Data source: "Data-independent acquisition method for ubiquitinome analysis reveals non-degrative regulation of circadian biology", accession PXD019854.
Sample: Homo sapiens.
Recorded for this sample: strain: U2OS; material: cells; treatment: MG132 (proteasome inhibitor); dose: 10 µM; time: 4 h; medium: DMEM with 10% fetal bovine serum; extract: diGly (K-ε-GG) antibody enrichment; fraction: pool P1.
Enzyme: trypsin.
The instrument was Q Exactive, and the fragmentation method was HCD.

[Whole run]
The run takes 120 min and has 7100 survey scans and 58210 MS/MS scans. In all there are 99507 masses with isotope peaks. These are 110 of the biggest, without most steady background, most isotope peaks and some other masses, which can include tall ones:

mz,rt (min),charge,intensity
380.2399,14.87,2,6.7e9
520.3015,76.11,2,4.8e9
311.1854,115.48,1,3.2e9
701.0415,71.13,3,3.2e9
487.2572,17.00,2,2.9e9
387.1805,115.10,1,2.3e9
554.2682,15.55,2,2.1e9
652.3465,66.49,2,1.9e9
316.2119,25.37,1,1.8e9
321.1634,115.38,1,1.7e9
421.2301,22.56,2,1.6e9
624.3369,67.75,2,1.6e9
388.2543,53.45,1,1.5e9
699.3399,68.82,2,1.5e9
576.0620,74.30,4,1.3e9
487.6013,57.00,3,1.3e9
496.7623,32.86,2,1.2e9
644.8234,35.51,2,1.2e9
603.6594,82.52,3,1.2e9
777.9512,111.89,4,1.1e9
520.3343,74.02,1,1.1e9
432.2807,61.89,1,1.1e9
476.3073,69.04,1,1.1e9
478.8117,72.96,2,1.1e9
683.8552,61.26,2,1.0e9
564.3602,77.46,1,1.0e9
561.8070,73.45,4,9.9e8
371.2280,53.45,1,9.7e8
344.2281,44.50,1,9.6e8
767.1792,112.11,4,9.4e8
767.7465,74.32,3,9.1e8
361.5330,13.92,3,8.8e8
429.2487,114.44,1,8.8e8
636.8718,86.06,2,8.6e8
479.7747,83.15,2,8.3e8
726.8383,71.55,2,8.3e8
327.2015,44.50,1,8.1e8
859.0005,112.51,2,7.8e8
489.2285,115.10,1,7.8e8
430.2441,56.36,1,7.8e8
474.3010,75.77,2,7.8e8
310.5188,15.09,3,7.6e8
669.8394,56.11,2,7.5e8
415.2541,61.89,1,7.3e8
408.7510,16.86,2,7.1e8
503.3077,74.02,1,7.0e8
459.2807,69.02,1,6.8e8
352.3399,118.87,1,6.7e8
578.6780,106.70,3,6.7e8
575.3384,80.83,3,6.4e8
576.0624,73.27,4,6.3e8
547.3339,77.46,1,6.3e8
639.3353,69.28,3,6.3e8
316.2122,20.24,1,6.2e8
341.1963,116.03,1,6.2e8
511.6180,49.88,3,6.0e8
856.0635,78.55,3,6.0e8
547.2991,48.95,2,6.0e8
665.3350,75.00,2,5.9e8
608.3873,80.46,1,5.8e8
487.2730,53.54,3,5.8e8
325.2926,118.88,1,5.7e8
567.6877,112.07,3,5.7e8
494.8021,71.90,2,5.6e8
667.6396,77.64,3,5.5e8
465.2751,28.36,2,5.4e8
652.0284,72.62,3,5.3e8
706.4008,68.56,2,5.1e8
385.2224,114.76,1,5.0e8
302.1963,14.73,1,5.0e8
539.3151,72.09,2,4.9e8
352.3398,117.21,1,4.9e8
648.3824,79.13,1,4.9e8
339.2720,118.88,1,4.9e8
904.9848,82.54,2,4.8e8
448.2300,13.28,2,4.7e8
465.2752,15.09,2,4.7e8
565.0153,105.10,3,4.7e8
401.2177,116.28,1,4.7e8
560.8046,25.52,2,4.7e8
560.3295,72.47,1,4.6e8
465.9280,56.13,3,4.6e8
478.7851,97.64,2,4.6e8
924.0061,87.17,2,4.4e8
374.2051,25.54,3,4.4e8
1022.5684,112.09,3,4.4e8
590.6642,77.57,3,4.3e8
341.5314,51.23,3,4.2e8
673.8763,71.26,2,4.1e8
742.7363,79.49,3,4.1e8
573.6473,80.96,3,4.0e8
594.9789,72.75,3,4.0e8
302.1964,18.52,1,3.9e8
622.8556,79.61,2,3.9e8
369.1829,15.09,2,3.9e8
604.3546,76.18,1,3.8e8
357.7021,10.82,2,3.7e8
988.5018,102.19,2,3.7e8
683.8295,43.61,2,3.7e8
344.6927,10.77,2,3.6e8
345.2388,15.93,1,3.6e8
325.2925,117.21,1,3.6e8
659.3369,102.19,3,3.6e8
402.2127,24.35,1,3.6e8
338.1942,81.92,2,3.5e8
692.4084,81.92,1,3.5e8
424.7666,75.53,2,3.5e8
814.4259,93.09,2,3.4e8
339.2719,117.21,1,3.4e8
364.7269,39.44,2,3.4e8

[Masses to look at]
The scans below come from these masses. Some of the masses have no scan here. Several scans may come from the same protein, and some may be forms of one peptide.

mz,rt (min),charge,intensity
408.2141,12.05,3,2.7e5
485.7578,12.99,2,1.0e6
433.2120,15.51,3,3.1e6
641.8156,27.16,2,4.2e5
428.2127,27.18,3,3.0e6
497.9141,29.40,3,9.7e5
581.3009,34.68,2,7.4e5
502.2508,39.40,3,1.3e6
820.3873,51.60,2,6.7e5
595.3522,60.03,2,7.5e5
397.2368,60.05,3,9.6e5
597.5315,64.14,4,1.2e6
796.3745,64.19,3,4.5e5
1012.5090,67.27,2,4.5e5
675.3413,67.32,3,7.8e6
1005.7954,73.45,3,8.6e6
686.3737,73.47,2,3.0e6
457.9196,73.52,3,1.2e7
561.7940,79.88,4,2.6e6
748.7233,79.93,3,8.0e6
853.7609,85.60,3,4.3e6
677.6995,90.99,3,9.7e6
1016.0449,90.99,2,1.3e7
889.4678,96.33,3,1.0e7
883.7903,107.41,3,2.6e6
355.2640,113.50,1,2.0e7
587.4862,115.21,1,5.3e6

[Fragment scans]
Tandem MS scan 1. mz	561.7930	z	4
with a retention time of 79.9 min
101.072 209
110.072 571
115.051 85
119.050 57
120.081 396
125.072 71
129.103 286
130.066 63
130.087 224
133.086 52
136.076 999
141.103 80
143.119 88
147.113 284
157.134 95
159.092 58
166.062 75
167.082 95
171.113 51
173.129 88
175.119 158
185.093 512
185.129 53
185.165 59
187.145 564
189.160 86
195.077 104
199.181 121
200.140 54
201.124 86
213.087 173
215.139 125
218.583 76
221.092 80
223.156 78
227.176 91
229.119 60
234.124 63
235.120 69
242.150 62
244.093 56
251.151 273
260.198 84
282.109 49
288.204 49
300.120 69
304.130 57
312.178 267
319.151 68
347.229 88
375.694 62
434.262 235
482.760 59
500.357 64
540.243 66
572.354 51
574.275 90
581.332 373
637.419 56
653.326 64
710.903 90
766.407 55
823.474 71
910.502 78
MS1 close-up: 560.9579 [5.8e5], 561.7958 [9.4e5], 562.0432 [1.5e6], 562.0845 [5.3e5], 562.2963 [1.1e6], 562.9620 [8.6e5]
Proposed sequence: DPSSDLHLLLDQSK[GG]FSSLK
Assignment confidence: secure, 99%
Other candidates: none close
Protein: E3 SUMO-protein ligase ZNF451 (ZNF451, Q9Y4E5)
Identified fragments: 101.07 imm. Q, 110.07 imm. H, 120.08 imm. F, 129.10 y1-H2O, 130.09 y1-NH3, 147.11 y1, 185.09 a2, 195.08 b2-H2O, 213.09 b2, 260.20 y2, 282.11 b3-H2O, 300.12 b3, 347.23 y3, 434.26 y4, 581.33 y5, 823.47 y6, 910.50 y7

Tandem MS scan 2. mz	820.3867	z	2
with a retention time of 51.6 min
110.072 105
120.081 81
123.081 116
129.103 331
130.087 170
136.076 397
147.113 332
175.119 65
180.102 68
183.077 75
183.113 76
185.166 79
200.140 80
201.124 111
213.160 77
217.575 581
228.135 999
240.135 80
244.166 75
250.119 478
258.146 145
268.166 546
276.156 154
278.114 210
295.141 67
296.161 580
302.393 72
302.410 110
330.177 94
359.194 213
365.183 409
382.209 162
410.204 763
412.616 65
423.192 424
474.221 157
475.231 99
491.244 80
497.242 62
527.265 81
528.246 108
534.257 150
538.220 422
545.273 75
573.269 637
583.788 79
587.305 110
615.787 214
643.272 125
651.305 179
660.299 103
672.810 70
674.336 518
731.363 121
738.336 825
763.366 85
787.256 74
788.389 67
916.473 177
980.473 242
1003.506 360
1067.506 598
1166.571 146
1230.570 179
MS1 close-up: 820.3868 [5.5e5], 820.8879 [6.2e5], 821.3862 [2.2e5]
Proposed sequence: [Gln->pyro-Glu]-QAINYSK[GG]SLDM[Oxidation]EK
Assignment confidence: secure, 99%
Other candidates: none close
Protein: E3 SUMO-protein ligase ZNF451 (ZNF451, Q9Y4E5)
Identified fragments: 129.10 y1-H2O, 130.09 y1-NH3, 136.08 imm. Y, 147.11 y1, 183.08 b2, 183.11 int(SL-H2O), 200.14 int(IN-CO), 201.12 int(SL), 228.14 int(IN), 250.12 int(NY-CO), 258.15 y2-H2O, 268.17 a3, 276.16 y2, 278.11 int(NY), 296.16 b3, 330.18 int(SK[GG]), 359.19 y3-CH4SO, 382.21 a4, 410.20 b4, 423.19 y3, 474.22 y4-CH4SO, 534.26 y8^2+, 538.22 y4, 545.27 a5, 573.27 b5, 583.79 y9-CH4SO^2+, 587.31 y5-CH4SO, 615.79 y9^2+, 643.27 b6-NH3, 651.31 y5, 660.30 b6, 672.81 y10^2+, 674.34 y6-CH4SO, 738.34 y6, 788.39 p-CH4SO^2+, 916.47 y7-CH4SO, 980.47 y7, 1003.51 y8-CH4SO, 1067.51 y8, 1166.57 y9-CH4SO, 1230.57 y9

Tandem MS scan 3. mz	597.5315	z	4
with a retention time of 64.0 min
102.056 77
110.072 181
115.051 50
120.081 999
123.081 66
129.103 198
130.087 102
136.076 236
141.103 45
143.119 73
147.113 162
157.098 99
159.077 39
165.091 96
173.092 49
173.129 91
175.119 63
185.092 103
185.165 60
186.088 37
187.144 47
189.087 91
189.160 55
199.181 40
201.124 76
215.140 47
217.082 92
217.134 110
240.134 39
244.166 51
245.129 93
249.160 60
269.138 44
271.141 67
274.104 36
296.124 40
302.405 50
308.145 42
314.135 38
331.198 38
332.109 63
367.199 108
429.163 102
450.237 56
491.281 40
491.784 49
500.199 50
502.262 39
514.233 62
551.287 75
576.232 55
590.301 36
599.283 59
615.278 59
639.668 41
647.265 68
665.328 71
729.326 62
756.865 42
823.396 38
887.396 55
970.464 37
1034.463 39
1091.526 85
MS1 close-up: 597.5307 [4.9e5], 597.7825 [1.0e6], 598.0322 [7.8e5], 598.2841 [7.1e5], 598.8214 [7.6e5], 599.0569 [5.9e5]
Proposed sequence: FPSEDAVEK[GG]HVFSANTM[Oxidation]GYK
Assignment confidence: secure, 99%
Other candidates: none close
Protein: E3 SUMO-protein ligase ZNF451 (ZNF451, Q9Y4E5)
Identified fragments: 102.06 imm. E, 110.07 imm. H, 120.08 imm. F, 129.10 y1-H2O, 130.09 y1-NH3, 136.08 imm. Y, 147.11 y1, 157.10 int(PS-CO), 159.08 int(SA), 185.09 int(PS), 186.09 int(AN), 189.09 int(SE-CO), 217.08 int(SE), 217.13 a2, 245.13 b2, 296.12 int(PSE-H2O), 308.15 y5^2+, 314.14 int(PSE), 332.11 int(SED), 367.20 y3, 429.16 int(PSED), 450.24 y4-CH4SO, 500.20 int(PSEDA), 514.23 y4, 551.29 y5-CH4SO, 576.23 b5, 615.28 y5, 647.27 b6, 665.33 y6-CH4SO, 729.33 y6, 756.87 y12^2+, 823.40 y8-CH4SO, 887.40 y8, 970.46 y9-CH4SO, 1034.46 y9

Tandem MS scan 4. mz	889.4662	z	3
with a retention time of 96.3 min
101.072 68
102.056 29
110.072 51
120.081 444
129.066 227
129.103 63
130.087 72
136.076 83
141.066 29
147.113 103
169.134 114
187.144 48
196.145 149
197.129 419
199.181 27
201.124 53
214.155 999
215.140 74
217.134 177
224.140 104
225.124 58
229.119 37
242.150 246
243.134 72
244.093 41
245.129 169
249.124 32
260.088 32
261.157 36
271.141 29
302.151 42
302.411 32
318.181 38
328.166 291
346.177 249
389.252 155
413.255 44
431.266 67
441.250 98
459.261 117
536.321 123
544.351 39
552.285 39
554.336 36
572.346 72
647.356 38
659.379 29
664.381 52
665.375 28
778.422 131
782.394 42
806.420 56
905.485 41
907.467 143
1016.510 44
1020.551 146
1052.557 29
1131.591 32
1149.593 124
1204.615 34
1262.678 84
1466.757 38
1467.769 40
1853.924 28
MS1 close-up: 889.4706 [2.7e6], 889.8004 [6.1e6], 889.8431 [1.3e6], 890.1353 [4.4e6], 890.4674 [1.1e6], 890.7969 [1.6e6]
Proposed sequence: QIPFTILSGDQGFLELENQFK[GG]K
Assignment confidence: secure, 99%
Other candidates: none close
Protein: E3 SUMO-protein ligase ZNF451 (ZNF451, Q9Y4E5)
Identified fragments: 101.07 a1, 102.06 imm. E, 120.08 imm. F, 129.10 y1-H2O, 130.09 y1-NH3, 147.11 y1, 187.14 int(TI-CO), 197.13 int(TI-H2O), 201.12 int(LS), 214.16 a2, 215.14 int(TI), 217.13 int(PF-CO), 224.14 b2-H2O, 225.12 b2-NH3, 242.15 b2, 243.13 int(LE), 244.09 int(DQ), 245.13 int(PF), 249.12 int(FT), 260.09 int(SGD), 318.18 int(GFL), 328.17 int(PFT-H2O), 346.18 int(PFT), 389.25 y2, 459.26 int(IPFT), 536.32 y3, 572.35 int(PFTIL), 647.36 y4-NH3, 659.38 int(PFTILS), 664.38 y4, 778.42 y5, 907.47 y6, 1020.55 y7, 1131.59 y8-H2O, 1149.59 y8, 1204.62 y20-NH3^2+, 1262.68 y9, 1466.76 y11, 1467.77 y11 M+1, 1853.92 y15

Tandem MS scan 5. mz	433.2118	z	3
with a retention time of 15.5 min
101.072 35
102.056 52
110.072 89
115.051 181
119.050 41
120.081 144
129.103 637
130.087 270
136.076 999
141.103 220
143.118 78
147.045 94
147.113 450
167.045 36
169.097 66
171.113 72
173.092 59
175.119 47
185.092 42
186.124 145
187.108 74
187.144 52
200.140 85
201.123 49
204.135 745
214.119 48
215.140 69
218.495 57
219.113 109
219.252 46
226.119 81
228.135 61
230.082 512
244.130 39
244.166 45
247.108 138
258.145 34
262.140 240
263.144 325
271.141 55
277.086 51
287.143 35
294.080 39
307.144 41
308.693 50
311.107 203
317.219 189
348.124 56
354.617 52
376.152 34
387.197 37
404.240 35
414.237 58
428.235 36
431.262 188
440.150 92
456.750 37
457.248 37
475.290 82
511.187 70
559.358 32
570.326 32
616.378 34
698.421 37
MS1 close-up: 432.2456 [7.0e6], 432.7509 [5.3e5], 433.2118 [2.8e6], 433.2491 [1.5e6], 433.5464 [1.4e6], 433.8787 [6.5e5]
Proposed sequence: YM[Oxidation]EANK[GG]NIGK
Assignment confidence: secure, 99%
Other candidates: none close
Protein: Quinone oxidoreductase PIG3 (TP53I3, Q53FA7)
Identified fragments: 102.06 imm. E, 129.10 y1-H2O, 130.09 y1-NH3, 136.08 imm. Y, 143.12 int(IG-CO), 147.11 y1, 171.11 int(IG), 186.12 y2-H2O, 187.11 y2-NH3, 200.14 int(NI-CO), 204.14 y2, 228.14 int(NI), 247.11 b2-CH4SO, 277.09 int(M[Oxidation]E), 311.11 b2, 317.22 y3, 348.12 int(M[Oxidation]EA), 376.15 b3-CH4SO, 414.24 y4-NH3, 431.26 y4, 440.15 b3, 511.19 b4

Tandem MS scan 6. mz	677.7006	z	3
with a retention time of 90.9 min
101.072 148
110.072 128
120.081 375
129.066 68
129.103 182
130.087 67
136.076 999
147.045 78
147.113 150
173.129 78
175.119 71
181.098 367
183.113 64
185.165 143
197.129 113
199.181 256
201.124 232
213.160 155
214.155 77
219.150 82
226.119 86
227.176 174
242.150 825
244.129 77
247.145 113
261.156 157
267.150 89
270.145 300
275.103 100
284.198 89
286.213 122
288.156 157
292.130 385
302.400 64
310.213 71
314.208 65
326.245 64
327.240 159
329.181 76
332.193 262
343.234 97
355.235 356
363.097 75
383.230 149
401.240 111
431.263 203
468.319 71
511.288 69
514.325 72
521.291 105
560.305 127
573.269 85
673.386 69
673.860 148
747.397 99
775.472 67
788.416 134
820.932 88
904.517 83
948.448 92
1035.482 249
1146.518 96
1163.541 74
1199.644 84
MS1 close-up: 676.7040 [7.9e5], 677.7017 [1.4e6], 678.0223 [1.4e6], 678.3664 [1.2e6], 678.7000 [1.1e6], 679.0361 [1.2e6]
Proposed sequence: GAIILSSLLQSC[Carbamidomethyl]DLEVANK
Assignment confidence: secure, 99%
Other candidates: none close
Protein: Pumilio homolog 3 (PUM3, Q15397)
Identified fragments: 101.07 a2, 129.07 b2, 129.10 y1-H2O, 130.09 y1-NH3, 147.11 y1, 214.16 a3, 242.15 b3, 244.13 y2-NH3, 261.16 y2, 270.15 int(LSS-H2O), 288.16 int(LSS), 314.21 int(ILS), 327.24 a4, 329.18 int(LQS), 332.19 y3, 355.24 b4, 363.10 int(SC[Carbamidomethyl]D), 401.24 int(ILSS), 431.26 y4, 468.32 b5, 560.31 y5, 573.27 y10-H2O^2+, 673.39 y6, 788.42 y7, 948.45 y8, 1035.48 y9, 1146.52 y10-NH3, 1163.54 y10

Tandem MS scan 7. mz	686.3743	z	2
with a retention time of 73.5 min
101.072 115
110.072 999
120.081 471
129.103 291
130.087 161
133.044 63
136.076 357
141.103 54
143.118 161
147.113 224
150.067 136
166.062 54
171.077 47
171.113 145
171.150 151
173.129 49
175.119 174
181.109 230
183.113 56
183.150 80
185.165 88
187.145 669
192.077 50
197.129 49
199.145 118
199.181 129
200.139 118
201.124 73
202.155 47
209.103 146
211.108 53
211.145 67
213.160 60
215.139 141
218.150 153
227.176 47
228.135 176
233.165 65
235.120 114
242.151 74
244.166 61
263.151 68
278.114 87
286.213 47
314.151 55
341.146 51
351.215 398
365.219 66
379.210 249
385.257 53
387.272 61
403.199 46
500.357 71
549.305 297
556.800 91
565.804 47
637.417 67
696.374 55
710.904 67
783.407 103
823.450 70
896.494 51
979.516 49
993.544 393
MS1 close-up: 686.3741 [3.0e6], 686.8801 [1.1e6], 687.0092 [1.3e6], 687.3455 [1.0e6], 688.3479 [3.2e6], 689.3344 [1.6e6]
Proposed sequence: GIAHPISFPSFAK
Assignment confidence: secure, 99%
Other candidates: none close
Protein: E3 SUMO-protein ligase ZNF451 (ZNF451, Q9Y4E5)
Identified fragments: 110.07 imm. H, 120.08 imm. F, 129.10 y1-H2O, 130.09 y1-NH3, 143.12 a2, 147.11 y1, 171.11 b2, 181.11 int(AH-CO), 183.15 int(PI-CO), 200.14 y2-H2O, 201.12 y2-NH3, 209.10 int(AH), 211.15 int(PI), 218.15 y2, 235.12 int(HP), 242.15 b3, 351.22 a4, 365.22 y3, 379.21 b4, 403.20 int(PSFA), 549.31 y5, 556.80 y10-H2O^2+, 565.80 y10^2+, 696.37 y6, 783.41 y7, 823.45 b8, 896.49 y8, 993.54 y9

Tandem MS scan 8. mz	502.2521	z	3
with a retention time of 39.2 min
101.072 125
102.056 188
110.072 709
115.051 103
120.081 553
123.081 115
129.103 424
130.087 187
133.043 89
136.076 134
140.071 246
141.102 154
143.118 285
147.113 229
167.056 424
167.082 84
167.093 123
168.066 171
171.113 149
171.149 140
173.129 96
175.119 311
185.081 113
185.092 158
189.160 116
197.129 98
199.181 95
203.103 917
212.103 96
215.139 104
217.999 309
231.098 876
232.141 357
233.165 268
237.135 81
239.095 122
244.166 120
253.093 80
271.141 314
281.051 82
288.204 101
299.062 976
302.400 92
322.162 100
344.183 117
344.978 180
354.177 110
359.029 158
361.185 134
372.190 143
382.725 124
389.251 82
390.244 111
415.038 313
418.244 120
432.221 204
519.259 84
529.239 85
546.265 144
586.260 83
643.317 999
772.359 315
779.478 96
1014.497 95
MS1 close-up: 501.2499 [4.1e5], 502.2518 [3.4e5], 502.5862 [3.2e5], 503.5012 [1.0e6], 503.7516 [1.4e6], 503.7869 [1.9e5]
Proposed sequence: TELFK[GG]EPNAEGR
Assignment confidence: secure, 99%
Other candidates: none close
Protein: Protein mono-ADP-ribosyltransferase PARP8 (PARP8, Q8N3A8)
Identified fragments: 102.06 imm. E, 120.08 imm. F, 175.12 y1, 203.10 a2, 231.10 b2, 232.14 y2, 322.16 y6^2+, 344.18 b3, 361.19 y3, 432.22 y4, 519.26 int(FK[GG]E), 529.24 y5-NH3, 546.27 y5, 643.32 y6, 772.36 y7, 1014.50 y8

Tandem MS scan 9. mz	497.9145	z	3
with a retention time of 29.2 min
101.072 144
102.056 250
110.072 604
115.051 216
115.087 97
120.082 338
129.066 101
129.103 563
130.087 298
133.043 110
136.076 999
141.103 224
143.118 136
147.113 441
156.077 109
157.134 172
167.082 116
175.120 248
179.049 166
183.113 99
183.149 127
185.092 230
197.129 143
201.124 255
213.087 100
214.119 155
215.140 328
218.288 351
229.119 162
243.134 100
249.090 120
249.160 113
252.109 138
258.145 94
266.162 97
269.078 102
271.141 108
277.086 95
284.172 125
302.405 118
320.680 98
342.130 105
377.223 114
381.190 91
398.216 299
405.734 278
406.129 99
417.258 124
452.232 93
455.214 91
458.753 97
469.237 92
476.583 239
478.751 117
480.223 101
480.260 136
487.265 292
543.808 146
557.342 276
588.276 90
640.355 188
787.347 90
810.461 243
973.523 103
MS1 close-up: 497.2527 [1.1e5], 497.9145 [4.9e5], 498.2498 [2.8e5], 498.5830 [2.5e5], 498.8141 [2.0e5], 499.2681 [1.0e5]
Proposed sequence: M[Oxidation]EELYGLK[GG]NHK
Assignment confidence: secure, 99%
Other candidates: none close
Protein: Protein mono-ADP-ribosyltransferase PARP8 (PARP8, Q8N3A8)
Identified fragments: 102.06 imm. E, 110.07 imm. H, 129.10 y1-H2O, 130.09 y1-NH3, 136.08 imm. Y, 147.11 y1, 213.09 b2-CH4SO, 249.09 a2, 266.16 y2-H2O, 277.09 b2, 284.17 y2, 320.68 y4^2+, 342.13 b3-CH4SO, 377.22 y5^2+, 381.19 y3-NH3, 398.22 y3, 405.73 y6^2+, 406.13 b3, 455.21 b4-CH4SO, 476.58 p-CH4SO^3+, 478.75 y7-NH3^2+, 487.27 y7^2+, 543.81 y8^2+, 640.36 y4, 810.46 y6, 973.52 y7

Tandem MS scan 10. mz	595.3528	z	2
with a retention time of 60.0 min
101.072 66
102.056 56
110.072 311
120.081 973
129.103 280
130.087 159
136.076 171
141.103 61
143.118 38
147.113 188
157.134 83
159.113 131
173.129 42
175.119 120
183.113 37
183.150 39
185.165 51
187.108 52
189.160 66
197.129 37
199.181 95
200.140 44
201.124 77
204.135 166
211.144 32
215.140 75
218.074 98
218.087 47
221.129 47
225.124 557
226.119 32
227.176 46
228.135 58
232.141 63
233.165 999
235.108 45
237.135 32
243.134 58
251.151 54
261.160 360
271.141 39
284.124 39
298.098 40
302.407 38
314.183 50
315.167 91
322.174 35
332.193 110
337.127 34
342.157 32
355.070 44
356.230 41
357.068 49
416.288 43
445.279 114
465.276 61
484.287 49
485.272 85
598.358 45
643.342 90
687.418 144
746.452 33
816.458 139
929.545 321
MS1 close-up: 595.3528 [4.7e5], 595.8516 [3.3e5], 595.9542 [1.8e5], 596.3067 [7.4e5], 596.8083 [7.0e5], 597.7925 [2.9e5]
Proposed sequence: FILEK[GG]IQGK
Assignment confidence: secure, 99%
Other candidates: none close
Protein: DNA topoisomerase 2-beta (TOP2B, Q02880)
Identified fragments: 101.07 imm. Q, 102.06 imm. E, 120.08 imm. F, 129.10 y1-H2O, 130.09 y1-NH3, 147.11 y1, 187.11 y2-NH3, 199.18 int(IL-CO), 204.14 y2, 215.14 int(LE-CO), 225.12 int(LE-H2O), 227.18 int(IL), 233.17 a2, 243.13 int(LE), 261.16 b2, 314.18 y3-H2O, 315.17 y3-NH3, 332.19 y3, 356.23 b3-H2O, 445.28 y4, 465.28 y7^2+, 484.29 int(K[GG]IQ), 485.27 b4-H2O, 598.36 int(ILEK[GG]), 687.42 y5, 816.46 y6, 929.55 y7

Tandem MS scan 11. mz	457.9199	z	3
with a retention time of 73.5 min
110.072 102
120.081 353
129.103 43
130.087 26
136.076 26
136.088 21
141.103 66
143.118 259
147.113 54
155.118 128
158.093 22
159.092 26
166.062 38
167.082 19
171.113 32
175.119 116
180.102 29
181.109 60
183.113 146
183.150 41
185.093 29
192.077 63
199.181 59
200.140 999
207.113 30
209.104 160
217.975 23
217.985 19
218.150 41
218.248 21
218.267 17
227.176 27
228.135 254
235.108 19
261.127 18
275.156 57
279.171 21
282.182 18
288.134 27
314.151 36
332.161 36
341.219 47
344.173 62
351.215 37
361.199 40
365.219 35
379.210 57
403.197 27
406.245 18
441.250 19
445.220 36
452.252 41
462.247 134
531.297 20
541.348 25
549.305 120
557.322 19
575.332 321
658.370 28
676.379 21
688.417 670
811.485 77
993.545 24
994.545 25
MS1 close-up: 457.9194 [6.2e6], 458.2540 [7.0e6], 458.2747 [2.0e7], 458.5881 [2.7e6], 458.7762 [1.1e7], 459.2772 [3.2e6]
The same neutral mass as scan 7, in a different charge state and at about the same time. Recurring here: scan 7's b2, b4, y1, y2, y3, y5 and y9.
Proposed sequence: GIAHPISFPSFAK
Assignment confidence: secure, 99%
Other candidates: none close
Protein: E3 SUMO-protein ligase ZNF451 (ZNF451, Q9Y4E5)
Identified fragments: 110.07 imm. H, 120.08 imm. F, 129.10 y1-H2O, 130.09 y1-NH3, 143.12 a2, 147.11 y1, 171.11 b2, 183.11 y3^2+, 200.14 y2-H2O, 218.15 y2, 275.16 y5^2+, 314.15 int(SFP-H2O), 332.16 int(SFP), 351.22 a4, 361.20 b4-H2O, 365.22 y3, 379.21 b4, 403.20 int(PSFA), 452.25 y4, 531.30 y5-H2O, 549.31 y5, 658.37 b7-H2O, 676.38 b7, 993.55 y9, 994.55 y9 M+1

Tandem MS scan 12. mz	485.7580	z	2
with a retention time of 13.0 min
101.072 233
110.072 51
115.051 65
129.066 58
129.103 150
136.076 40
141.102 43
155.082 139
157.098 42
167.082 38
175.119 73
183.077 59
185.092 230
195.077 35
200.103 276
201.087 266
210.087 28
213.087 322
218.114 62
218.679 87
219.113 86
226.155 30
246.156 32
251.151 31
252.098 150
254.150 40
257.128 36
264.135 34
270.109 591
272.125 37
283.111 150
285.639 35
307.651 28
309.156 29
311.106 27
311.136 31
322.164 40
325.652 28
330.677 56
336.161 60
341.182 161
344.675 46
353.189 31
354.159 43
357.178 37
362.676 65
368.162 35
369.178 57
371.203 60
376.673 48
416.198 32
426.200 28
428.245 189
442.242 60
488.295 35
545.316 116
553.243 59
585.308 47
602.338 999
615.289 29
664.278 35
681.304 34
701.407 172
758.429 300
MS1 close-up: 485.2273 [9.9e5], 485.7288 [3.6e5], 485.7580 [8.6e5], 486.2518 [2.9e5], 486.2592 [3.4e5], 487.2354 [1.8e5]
Proposed sequence: DPGVGGK[GG]AR
Assignment confidence: secure, 99%
Other candidates: none close
Protein: tRNA (34-2'-O)-methyltransferase regulator WDR6 (WDR6, Q9NNW5)
Identified fragments: 115.05 int(GG), 129.10 int(GV-CO), 155.08 int(PG), 157.10 int(GV), 175.12 y1, 185.09 a2, 195.08 b2-H2O, 213.09 b2, 246.16 y2, 252.10 b3-H2O, 254.15 int(PGV), 270.11 b3, 341.18 a4, 369.18 b4, 371.20 y7-NH3^2+, 426.20 b5, 428.25 y8^2+, 488.30 y3, 545.32 y4, 585.31 y5-NH3, 602.34 y5, 701.41 y6, 758.43 y7

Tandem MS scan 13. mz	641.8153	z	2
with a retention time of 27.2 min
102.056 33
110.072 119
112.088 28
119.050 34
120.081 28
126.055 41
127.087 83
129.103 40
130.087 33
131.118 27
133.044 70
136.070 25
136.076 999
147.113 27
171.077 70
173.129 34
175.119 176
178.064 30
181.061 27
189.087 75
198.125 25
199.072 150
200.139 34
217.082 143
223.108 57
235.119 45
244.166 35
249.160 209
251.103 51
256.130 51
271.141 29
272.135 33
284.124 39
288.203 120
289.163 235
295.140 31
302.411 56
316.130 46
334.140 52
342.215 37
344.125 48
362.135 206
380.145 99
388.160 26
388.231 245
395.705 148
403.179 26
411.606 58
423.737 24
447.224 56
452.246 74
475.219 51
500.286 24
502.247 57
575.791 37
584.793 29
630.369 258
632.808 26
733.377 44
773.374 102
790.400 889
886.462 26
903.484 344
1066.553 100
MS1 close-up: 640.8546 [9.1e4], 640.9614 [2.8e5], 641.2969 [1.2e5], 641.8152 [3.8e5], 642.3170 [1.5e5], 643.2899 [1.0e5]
Proposed sequence: ESYIC[Carbamidomethyl]K[GG]VNR
Assignment confidence: secure, 99%
Other candidates: none close
Protein: E3 SUMO-protein ligase ZNF451 (ZNF451, Q9Y4E5)
Identified fragments: 102.06 a1, 112.09 imm. R-NH3, 133.04 imm. C(cam), 136.08 imm. Y, 175.12 y1, 189.09 a2, 199.07 b2-H2O, 217.08 b2, 223.11 int(SY-CO), 251.10 int(SY), 272.14 y2-NH3, 289.16 y2, 342.22 int(K[GG]V), 362.14 b3-H2O, 380.15 b3, 388.23 y3, 395.71 y5^2+, 403.18 int(C[Carbamidomethyl]K[GG]), 452.25 y6^2+, 475.22 b4-H2O, 502.25 int(C[Carbamidomethyl]K[GG]V), 630.37 y4, 632.81 p-H2O^2+, 773.37 y5-NH3, 790.40 y5, 886.46 y6-NH3, 903.48 y6, 1066.55 y7

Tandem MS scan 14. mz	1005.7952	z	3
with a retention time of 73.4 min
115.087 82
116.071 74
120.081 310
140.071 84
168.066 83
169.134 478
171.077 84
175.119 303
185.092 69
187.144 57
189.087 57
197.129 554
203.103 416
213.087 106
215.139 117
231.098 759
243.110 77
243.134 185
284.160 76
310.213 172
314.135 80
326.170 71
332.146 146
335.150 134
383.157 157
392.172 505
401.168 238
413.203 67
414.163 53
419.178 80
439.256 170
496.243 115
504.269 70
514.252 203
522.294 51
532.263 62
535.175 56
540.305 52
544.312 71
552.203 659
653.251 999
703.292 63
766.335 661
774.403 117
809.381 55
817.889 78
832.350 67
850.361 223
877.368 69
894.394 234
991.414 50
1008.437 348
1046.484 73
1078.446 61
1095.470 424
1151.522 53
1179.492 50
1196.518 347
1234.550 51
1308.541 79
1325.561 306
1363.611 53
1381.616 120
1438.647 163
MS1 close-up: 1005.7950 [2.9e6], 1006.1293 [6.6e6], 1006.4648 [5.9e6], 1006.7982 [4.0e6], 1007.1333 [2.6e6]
Proposed sequence: TETSIK[GG]TEDDFPVIETSNQLTC[Carbamidomethyl]GC[Carbamidomethyl]R
Assignment confidence: secure, 99%
Other candidates: none close
Protein: E3 SUMO-protein ligase ZNF451 (ZNF451, Q9Y4E5)
Identified fragments: 120.08 imm. F, 169.13 int(PV-CO), 171.08 int(TS-H2O), 175.12 y1, 187.14 int(LT-CO), 189.09 int(TS), 197.13 int(PV), 203.10 a2, 213.09 b2-H2O, 215.14 int(LT), 231.10 b2, 243.11 int(NQ), 243.13 int(IE), 310.21 int(PVI), 314.14 b3-H2O, 332.15 b3, 335.15 y2, 392.17 y3, 401.17 b4-H2O, 419.18 b4, 439.26 int(PVIE), 504.27 a5, 514.25 b5-H2O, 532.26 b5, 535.18 y4-NH3, 540.31 int(PVIET), 544.31 int(TSIK[GG]), 552.20 y4, 653.25 y5, 766.34 y6, 774.40 b6, 809.38 y14-NH3^2+, 817.89 y14^2+, 877.37 y7-NH3, 894.39 y7, 991.41 y8-NH3, 1008.44 y8, 1078.45 y9-NH3, 1095.47 y9, 1179.49 y10-NH3, 1196.52 y10, 1234.55 b10, 1308.54 y11-NH3, 1325.56 y11, 1363.61 b11-H2O, 1381.62 b11, 1438.65 y12

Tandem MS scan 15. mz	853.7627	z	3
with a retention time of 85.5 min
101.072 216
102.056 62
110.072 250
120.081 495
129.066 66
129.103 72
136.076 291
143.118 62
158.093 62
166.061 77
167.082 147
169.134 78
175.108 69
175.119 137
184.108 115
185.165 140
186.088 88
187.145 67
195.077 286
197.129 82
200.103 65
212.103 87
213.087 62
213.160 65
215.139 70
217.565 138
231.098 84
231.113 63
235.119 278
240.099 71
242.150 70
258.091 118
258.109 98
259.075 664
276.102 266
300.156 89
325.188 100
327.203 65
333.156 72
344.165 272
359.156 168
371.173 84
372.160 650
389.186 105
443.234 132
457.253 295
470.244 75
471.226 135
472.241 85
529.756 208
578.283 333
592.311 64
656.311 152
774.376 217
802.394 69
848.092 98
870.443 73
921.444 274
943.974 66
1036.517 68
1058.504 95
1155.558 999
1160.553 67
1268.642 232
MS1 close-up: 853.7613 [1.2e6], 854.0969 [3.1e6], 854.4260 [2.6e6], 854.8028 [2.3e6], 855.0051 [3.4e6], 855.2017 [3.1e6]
Proposed sequence: QM[Oxidation]LVNAFTEQILPHFSTEGPQR
Assignment confidence: secure, 99%
Other candidates: none close
Protein: Quinone oxidoreductase PIG3 (TP53I3, Q53FA7)
Identified fragments: 101.07 a1, 102.06 imm. E, 110.07 imm. H, 120.08 imm. F, 158.09 y1-NH3, 175.12 y1, 185.17 int(LV-CO), 186.09 int(NA), 212.10 b2-CH4SO, 213.09 int(TE-H2O), 213.16 int(LV), 231.10 int(TE), 235.12 int(PH), 240.10 int(EQ-H2O), 242.15 int(QI), 258.09 b2-H2O, 258.11 int(EQ), 259.08 b2-NH3, 276.10 b2, 325.19 b3-CH4SO, 327.20 int(LVN), 333.16 int(NAF), 359.16 int(TEQ), 371.17 b3-H2O, 372.16 b3-NH3, 389.19 b3, 457.25 y4, 470.24 b4-H2O, 471.23 b4-NH3, 472.24 int(TEQI), 529.76 y9^2+, 578.28 y10^2+, 656.31 b6-NH3, 774.38 y7, 802.39 b7-H2O, 848.09 p-NH3^3+, 870.44 y15^2+, 921.44 b8, 943.97 y16^2+, 1036.52 y18^2+, 1058.50 y9, 1155.56 y10, 1160.55 b10-H2O, 1268.64 y11

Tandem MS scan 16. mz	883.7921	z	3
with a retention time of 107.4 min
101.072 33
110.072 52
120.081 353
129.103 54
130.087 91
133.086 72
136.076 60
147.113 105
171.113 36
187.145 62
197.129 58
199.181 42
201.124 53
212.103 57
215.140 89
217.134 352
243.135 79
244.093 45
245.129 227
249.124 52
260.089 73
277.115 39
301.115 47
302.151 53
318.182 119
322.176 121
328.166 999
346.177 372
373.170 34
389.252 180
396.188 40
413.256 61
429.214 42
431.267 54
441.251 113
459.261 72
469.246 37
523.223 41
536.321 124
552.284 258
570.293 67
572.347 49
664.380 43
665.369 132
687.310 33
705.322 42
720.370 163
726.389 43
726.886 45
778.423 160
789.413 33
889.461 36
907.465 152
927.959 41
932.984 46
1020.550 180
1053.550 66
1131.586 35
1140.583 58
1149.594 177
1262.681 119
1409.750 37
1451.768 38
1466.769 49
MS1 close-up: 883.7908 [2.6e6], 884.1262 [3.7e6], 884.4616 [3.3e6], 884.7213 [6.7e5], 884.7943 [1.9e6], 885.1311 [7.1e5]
Compared with scan 4, the neutral mass is about 17.02 Da lighter. The peaks in common include scan 4's y3, y4, y5, y6, y7, y8, y9 and y11.
Proposed sequence: [Gln->pyro-Glu]-QIPFTILSGDQGFLELENQFK[GG]K
Assignment confidence: secure, 99%
Other candidates: none close
Protein: E3 SUMO-protein ligase ZNF451 (ZNF451, Q9Y4E5)
Identified fragments: 101.07 imm. Q, 120.08 imm. F, 129.10 y1-H2O, 130.09 y1-NH3, 147.11 y1, 197.13 a2, 260.09 int(SGD), 301.12 int(GDQ), 318.18 int(GFL), 322.18 b3, 328.17 int(PFT-H2O), 346.18 int(PFT), 373.17 int(LSGD), 389.25 y2, 441.25 a4, 459.26 int(IPFT), 469.25 b4, 536.32 y3, 552.28 b5-H2O, 570.29 b5, 572.35 int(PFTIL), 664.38 y4, 665.37 b6-H2O, 778.42 y5, 889.46 y6-H2O, 907.47 y6, 1020.55 y7, 1131.59 y8-H2O, 1149.59 y8, 1262.68 y9, 1409.75 y10, 1466.77 y11
Apparently also in the isolation window: IGSVLTYIFM[Oxidation]IDVSLPNTTPTISPHVPEFTAR, 4+, precursor 883.96. Ions: 171.11 b2, 720.37 y6, 1053.55 y9, 1140.58 y10, 1451.77 y13

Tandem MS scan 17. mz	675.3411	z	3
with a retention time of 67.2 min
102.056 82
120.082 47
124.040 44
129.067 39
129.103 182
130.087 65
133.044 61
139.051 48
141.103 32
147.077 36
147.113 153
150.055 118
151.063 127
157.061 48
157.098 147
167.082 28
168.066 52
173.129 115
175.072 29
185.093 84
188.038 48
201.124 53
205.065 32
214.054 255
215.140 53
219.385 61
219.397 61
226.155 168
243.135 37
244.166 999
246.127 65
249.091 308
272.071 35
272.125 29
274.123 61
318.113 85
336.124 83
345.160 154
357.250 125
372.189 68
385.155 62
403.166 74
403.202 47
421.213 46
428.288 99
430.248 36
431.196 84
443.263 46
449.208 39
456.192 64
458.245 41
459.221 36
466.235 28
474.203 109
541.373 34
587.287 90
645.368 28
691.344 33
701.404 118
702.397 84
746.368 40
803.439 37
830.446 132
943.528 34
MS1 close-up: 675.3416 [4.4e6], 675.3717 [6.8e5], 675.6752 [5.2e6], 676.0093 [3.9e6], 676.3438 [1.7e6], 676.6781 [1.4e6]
Proposed sequence: TM[Oxidation]SIK[GG]ESSSLEC[Carbamidomethyl]IAIPK
Assignment confidence: secure, 99%
Other candidates: none close
Protein: E3 SUMO-protein ligase ZNF451 (ZNF451, Q9Y4E5)
Identified fragments: 102.06 imm. E, 129.10 y1-H2O, 130.09 y1-NH3, 133.04 imm. C(cam), 147.08 int(SS-CO), 147.11 y1, 157.06 int(SS-H2O), 173.13 int(SI-CO), 175.07 int(SS), 185.09 b2-CH4SO, 201.12 int(SI), 215.14 int(LE-CO), 226.16 y2-H2O, 243.14 int(LE), 244.17 y2, 246.13 int(C[Carbamidomethyl]I-CO), 249.09 b2, 272.13 b3-CH4SO, 274.12 int(C[Carbamidomethyl]I), 318.11 b3-H2O, 336.12 b3, 345.16 int(C[Carbamidomethyl]IA), 357.25 y3, 372.19 int(K[GG]E), 385.16 int(LEC[Carbamidomethyl]-H2O), 403.17 int(LEC[Carbamidomethyl]), 421.21 a4, 428.29 y4, 431.20 b4-H2O, 443.26 int(SIK[GG]), 449.21 b4, 458.25 int(C[Carbamidomethyl]IAI), 459.22 int(K[GG]ES), 474.20 int(EC[Carbamidomethyl]IA), 541.37 y5, 691.34 b5, 701.40 y6, 830.45 y7, 943.53 y8

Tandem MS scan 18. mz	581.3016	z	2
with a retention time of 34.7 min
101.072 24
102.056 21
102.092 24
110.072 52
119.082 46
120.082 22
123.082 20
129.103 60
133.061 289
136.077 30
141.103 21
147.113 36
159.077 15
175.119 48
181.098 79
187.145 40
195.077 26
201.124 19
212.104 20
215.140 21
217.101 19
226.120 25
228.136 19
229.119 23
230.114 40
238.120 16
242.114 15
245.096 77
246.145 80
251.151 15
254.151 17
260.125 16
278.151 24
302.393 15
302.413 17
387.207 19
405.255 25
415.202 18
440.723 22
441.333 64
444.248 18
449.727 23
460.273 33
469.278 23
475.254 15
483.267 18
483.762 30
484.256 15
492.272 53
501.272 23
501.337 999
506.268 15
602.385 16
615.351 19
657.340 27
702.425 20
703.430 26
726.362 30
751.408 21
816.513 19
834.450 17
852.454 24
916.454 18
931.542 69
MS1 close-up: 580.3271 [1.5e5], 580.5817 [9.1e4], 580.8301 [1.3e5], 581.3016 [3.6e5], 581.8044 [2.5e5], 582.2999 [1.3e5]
Proposed sequence: M[Oxidation]PGLK[GG]TGTIN
Assignment confidence: favoured, 75%
Other candidates: MP[Oxidation]GLK[GG]TGTIN, outside chance, 25%
The peaks do not settle the modification site.
Protein: E3 SUMO-protein ligase ZNF451 (ZNF451, Q9Y4E5)
Identified fragments for the leading candidate: 133.06 y1, 181.10 b2-CH4SO, 217.10 a2, 228.14 y2-H2O, 229.12 y2-NH3, 238.12 b3-CH4SO, 245.10 b2, 246.15 y2, 387.21 a4, 415.20 b4, 449.73 b8-H2O^2+, 506.27 b9-H2O^2+, 657.34 b5, 751.41 b7-CH4SO, 852.45 b8-CH4SO, 916.45 b8

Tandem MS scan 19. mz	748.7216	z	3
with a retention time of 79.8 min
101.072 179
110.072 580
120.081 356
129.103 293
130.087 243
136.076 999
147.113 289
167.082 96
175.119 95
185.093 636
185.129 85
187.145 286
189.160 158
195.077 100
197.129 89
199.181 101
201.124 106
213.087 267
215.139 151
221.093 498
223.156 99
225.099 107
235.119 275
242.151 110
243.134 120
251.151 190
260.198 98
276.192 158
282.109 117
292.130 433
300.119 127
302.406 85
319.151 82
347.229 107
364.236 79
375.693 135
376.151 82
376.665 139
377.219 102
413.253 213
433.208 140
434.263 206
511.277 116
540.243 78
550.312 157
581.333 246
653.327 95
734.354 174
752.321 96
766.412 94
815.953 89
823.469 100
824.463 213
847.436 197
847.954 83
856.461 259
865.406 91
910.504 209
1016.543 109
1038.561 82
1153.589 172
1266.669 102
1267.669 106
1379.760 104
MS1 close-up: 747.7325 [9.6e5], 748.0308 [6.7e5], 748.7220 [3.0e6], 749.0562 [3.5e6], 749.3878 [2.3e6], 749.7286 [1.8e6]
The same neutral mass as scan 1, in a different charge state and at about the same time. Shared peaks include that scan's b3, y1, y2, y3, y4, y5, y6 and y7.
Proposed sequence: DPSSDLHLLLDQSK[GG]FSSLK
Assignment confidence: secure, 99%
Other candidates: none close
Protein: E3 SUMO-protein ligase ZNF451 (ZNF451, Q9Y4E5)
Identified fragments: 101.07 imm. Q, 110.07 imm. H, 120.08 imm. F, 129.10 y1-H2O, 130.09 y1-NH3, 147.11 y1, 185.09 a2, 195.08 b2-H2O, 201.12 int(SL), 213.09 b2, 223.16 int(LH-CO), 251.15 int(LH), 260.20 y2, 282.11 b3-H2O, 300.12 b3, 347.23 y3, 364.24 int(LHL), 376.67 b7^2+, 433.21 b8^2+, 434.26 y4, 581.33 y5, 752.32 b7, 823.47 y6, 865.41 b8, 910.50 y7, 1016.54 y17^2+, 1038.56 y8, 1153.59 y9, 1266.67 y10, 1267.67 y10 M+1, 1379.76 y11

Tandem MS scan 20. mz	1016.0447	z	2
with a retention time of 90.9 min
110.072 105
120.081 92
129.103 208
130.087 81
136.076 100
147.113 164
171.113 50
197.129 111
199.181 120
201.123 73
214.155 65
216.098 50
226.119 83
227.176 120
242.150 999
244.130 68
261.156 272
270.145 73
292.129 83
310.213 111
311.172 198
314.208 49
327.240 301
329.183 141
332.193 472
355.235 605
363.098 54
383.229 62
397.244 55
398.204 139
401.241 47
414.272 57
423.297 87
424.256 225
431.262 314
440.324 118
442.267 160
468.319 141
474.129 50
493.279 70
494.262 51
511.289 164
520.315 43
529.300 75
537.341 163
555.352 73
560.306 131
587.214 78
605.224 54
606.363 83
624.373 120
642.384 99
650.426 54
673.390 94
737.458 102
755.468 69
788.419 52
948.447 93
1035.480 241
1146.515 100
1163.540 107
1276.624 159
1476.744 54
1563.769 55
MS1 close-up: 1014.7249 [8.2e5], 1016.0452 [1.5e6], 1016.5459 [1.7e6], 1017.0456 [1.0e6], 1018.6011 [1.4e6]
The same neutral mass as scan 6, in a different charge state and at about the same time. Shared peaks include that scan's y3, y4, y5, y6, y7, y8, y9 and y10.
Proposed sequence: GAIILSSLLQSC[Carbamidomethyl]DLEVANK
Assignment confidence: secure, 99%
Other candidates: none close
Protein: Pumilio homolog 3 (PUM3, Q15397)
Identified fragments: 129.10 y1-H2O, 130.09 y1-NH3, 147.11 y1, 171.11 int(VA), 199.18 int(II-CO), 201.12 int(LS), 214.16 a3, 216.10 int(QS), 227.18 int(II), 242.15 b3, 244.13 y2-NH3, 261.16 y2, 311.17 int(LQS-H2O), 314.21 int(ILS), 327.24 a4, 329.18 int(LQS), 332.19 y3, 355.24 b4, 363.10 int(SC[Carbamidomethyl]D), 401.24 int(ILSS), 431.26 y4, 440.32 a5, 442.27 int(SLLQ), 468.32 b5, 537.34 b6-H2O, 555.35 b6, 560.31 y5, 624.37 b7-H2O, 642.38 b7, 673.39 y6, 737.46 b8-H2O, 755.47 b8, 788.42 y7, 948.45 y8, 1035.48 y9, 1146.52 y10-NH3, 1163.54 y10, 1276.62 y11, 1476.74 y13, 1563.77 y14

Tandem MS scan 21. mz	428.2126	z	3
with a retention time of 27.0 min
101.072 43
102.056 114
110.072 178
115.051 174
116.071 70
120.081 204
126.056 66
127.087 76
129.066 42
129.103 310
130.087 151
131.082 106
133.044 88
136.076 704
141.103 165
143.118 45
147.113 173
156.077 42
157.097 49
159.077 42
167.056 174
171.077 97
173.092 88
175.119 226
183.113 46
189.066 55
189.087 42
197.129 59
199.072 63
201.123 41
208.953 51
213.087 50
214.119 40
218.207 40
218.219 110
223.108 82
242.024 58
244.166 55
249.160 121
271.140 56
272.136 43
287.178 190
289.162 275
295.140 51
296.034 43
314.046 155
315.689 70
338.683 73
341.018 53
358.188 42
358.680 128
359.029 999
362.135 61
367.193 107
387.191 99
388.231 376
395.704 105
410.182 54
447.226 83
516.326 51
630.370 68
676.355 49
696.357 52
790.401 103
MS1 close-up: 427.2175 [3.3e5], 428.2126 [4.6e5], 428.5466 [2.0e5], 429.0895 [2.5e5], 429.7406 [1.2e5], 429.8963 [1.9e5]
Same neutral mass as scan 13, at another charge and at about the same time. The peaks in common include that scan's y1, y2, y3, y4, y5 and y5^2+.
Proposed sequence: ESYIC[Carbamidomethyl]K[GG]VNR
Assignment confidence: secure, 99%
Other candidates: none close
Protein: E3 SUMO-protein ligase ZNF451 (ZNF451, Q9Y4E5)
Identified fragments: 102.06 a1, 133.04 imm. C(cam), 136.08 imm. Y, 175.12 y1, 189.09 a2, 199.07 b2-H2O, 272.14 y2-NH3, 289.16 y2, 315.69 y4^2+, 362.14 b3-H2O, 387.19 y5-NH3^2+, 388.23 y3, 395.70 y5^2+, 630.37 y4, 790.40 y5

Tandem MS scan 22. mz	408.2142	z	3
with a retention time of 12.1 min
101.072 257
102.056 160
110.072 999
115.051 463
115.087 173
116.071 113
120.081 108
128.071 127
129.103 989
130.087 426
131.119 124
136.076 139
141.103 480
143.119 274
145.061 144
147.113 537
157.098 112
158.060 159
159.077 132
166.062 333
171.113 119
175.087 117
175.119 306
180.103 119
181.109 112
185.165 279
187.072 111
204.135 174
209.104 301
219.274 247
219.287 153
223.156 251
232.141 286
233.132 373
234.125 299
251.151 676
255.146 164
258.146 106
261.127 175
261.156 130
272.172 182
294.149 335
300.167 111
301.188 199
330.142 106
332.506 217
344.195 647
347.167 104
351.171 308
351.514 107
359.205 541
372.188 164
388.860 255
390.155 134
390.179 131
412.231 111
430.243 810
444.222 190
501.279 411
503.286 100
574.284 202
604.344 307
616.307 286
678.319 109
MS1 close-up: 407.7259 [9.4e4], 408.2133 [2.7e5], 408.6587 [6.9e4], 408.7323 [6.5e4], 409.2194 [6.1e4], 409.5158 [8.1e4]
Proposed sequence: LHGGK[GG]DAASPR
Assignment confidence: secure, 99%
Other candidates: none close
Protein: DNA topoisomerase 2-beta (TOP2B, Q02880)
Identified fragments: 110.07 imm. H, 175.12 y1, 223.16 a2, 251.15 b2, 255.15 y2-NH3, 272.17 y2, 359.21 y3, 412.23 y4-H2O, 430.24 y4, 501.28 y5, 616.31 y6

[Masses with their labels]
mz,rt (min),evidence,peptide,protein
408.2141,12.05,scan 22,LHGGK[GG]DAASPR,TOP2B
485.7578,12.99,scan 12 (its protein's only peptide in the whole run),DPGVGGK[GG]AR,WDR6 (rests on one peptide)
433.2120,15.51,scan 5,YM[Oxidation]EANK[GG]NIGK,TP53I3
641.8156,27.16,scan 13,ESYIC[Carbamidomethyl]K[GG]VNR,ZNF451
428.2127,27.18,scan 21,ESYIC[Carbamidomethyl]K[GG]VNR,ZNF451
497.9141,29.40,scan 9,M[Oxidation]EELYGLK[GG]NHK,PARP8
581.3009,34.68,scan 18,M[Oxidation]PGLK[GG]TGTIN (site uncertain),ZNF451
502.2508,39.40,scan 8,TELFK[GG]EPNAEGR,PARP8
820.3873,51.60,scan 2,[Gln->pyro-Glu]-QAINYSK[GG]SLDM[Oxidation]EK,ZNF451
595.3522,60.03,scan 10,FILEK[GG]IQGK,TOP2B
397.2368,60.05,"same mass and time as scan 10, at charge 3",FILEK[GG]IQGK,TOP2B
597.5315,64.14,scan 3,FPSEDAVEK[GG]HVFSANTM[Oxidation]GYK,ZNF451
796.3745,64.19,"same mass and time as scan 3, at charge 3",FPSEDAVEK[GG]HVFSANTM[Oxidation]GYK,ZNF451
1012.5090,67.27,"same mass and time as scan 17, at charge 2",TM[Oxidation]SIK[GG]ESSSLEC[Carbamidomethyl]IAIPK,ZNF451
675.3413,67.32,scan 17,TM[Oxidation]SIK[GG]ESSSLEC[Carbamidomethyl]IAIPK,ZNF451
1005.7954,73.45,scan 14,TETSIK[GG]TEDDFPVIETSNQLTC[Carbamidomethyl]GC[Carbamidomethyl]R,ZNF451
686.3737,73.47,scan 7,GIAHPISFPSFAK,ZNF451
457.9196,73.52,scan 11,GIAHPISFPSFAK,ZNF451
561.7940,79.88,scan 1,DPSSDLHLLLDQSK[GG]FSSLK,ZNF451
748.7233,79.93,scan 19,DPSSDLHLLLDQSK[GG]FSSLK,ZNF451
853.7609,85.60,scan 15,QM[Oxidation]LVNAFTEQILPHFSTEGPQR,TP53I3
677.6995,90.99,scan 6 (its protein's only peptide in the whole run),GAIILSSLLQSC[Carbamidomethyl]DLEVANK,PUM3 (rests on one peptide)
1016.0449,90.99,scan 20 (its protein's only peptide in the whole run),GAIILSSLLQSC[Carbamidomethyl]DLEVANK,PUM3 (rests on one peptide)
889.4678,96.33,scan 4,QIPFTILSGDQGFLELENQFK[GG]K,ZNF451
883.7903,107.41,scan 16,[Gln->pyro-Glu]-QIPFTILSGDQGFLELENQFK[GG]K,ZNF451
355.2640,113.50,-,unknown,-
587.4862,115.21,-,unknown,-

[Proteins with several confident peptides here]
- Scans 1, 2, 3, 4, 7, 11, 13, 14, 16, 17, 18, 19 and 21: 9 peptides of E3 SUMO-protein ligase ZNF451 (ZNF451, Q9Y4E5). These scans cover residues 140-149, 289-301, 410-428, 430-446, 480-499, 701-734, 846-858 and 972-993 of its 1061 residues.
- Scans 5 and 15: 2 peptides of Quinone oxidoreductase PIG3 (TP53I3, Q53FA7). These scans cover residues 275-296 and 316-325 of its 332 residues.
- Scans 8 and 9: 2 peptides of Protein mono-ADP-ribosyltransferase PARP8 (PARP8, Q8N3A8). These scans cover residues 417-427 and 442-453 of its 854 residues.
- Scans 10 and 22: 2 peptides of DNA topoisomerase 2-beta (TOP2B, Q02880). These scans cover residues 815-825 and 1075-1083 of its 1626 residues.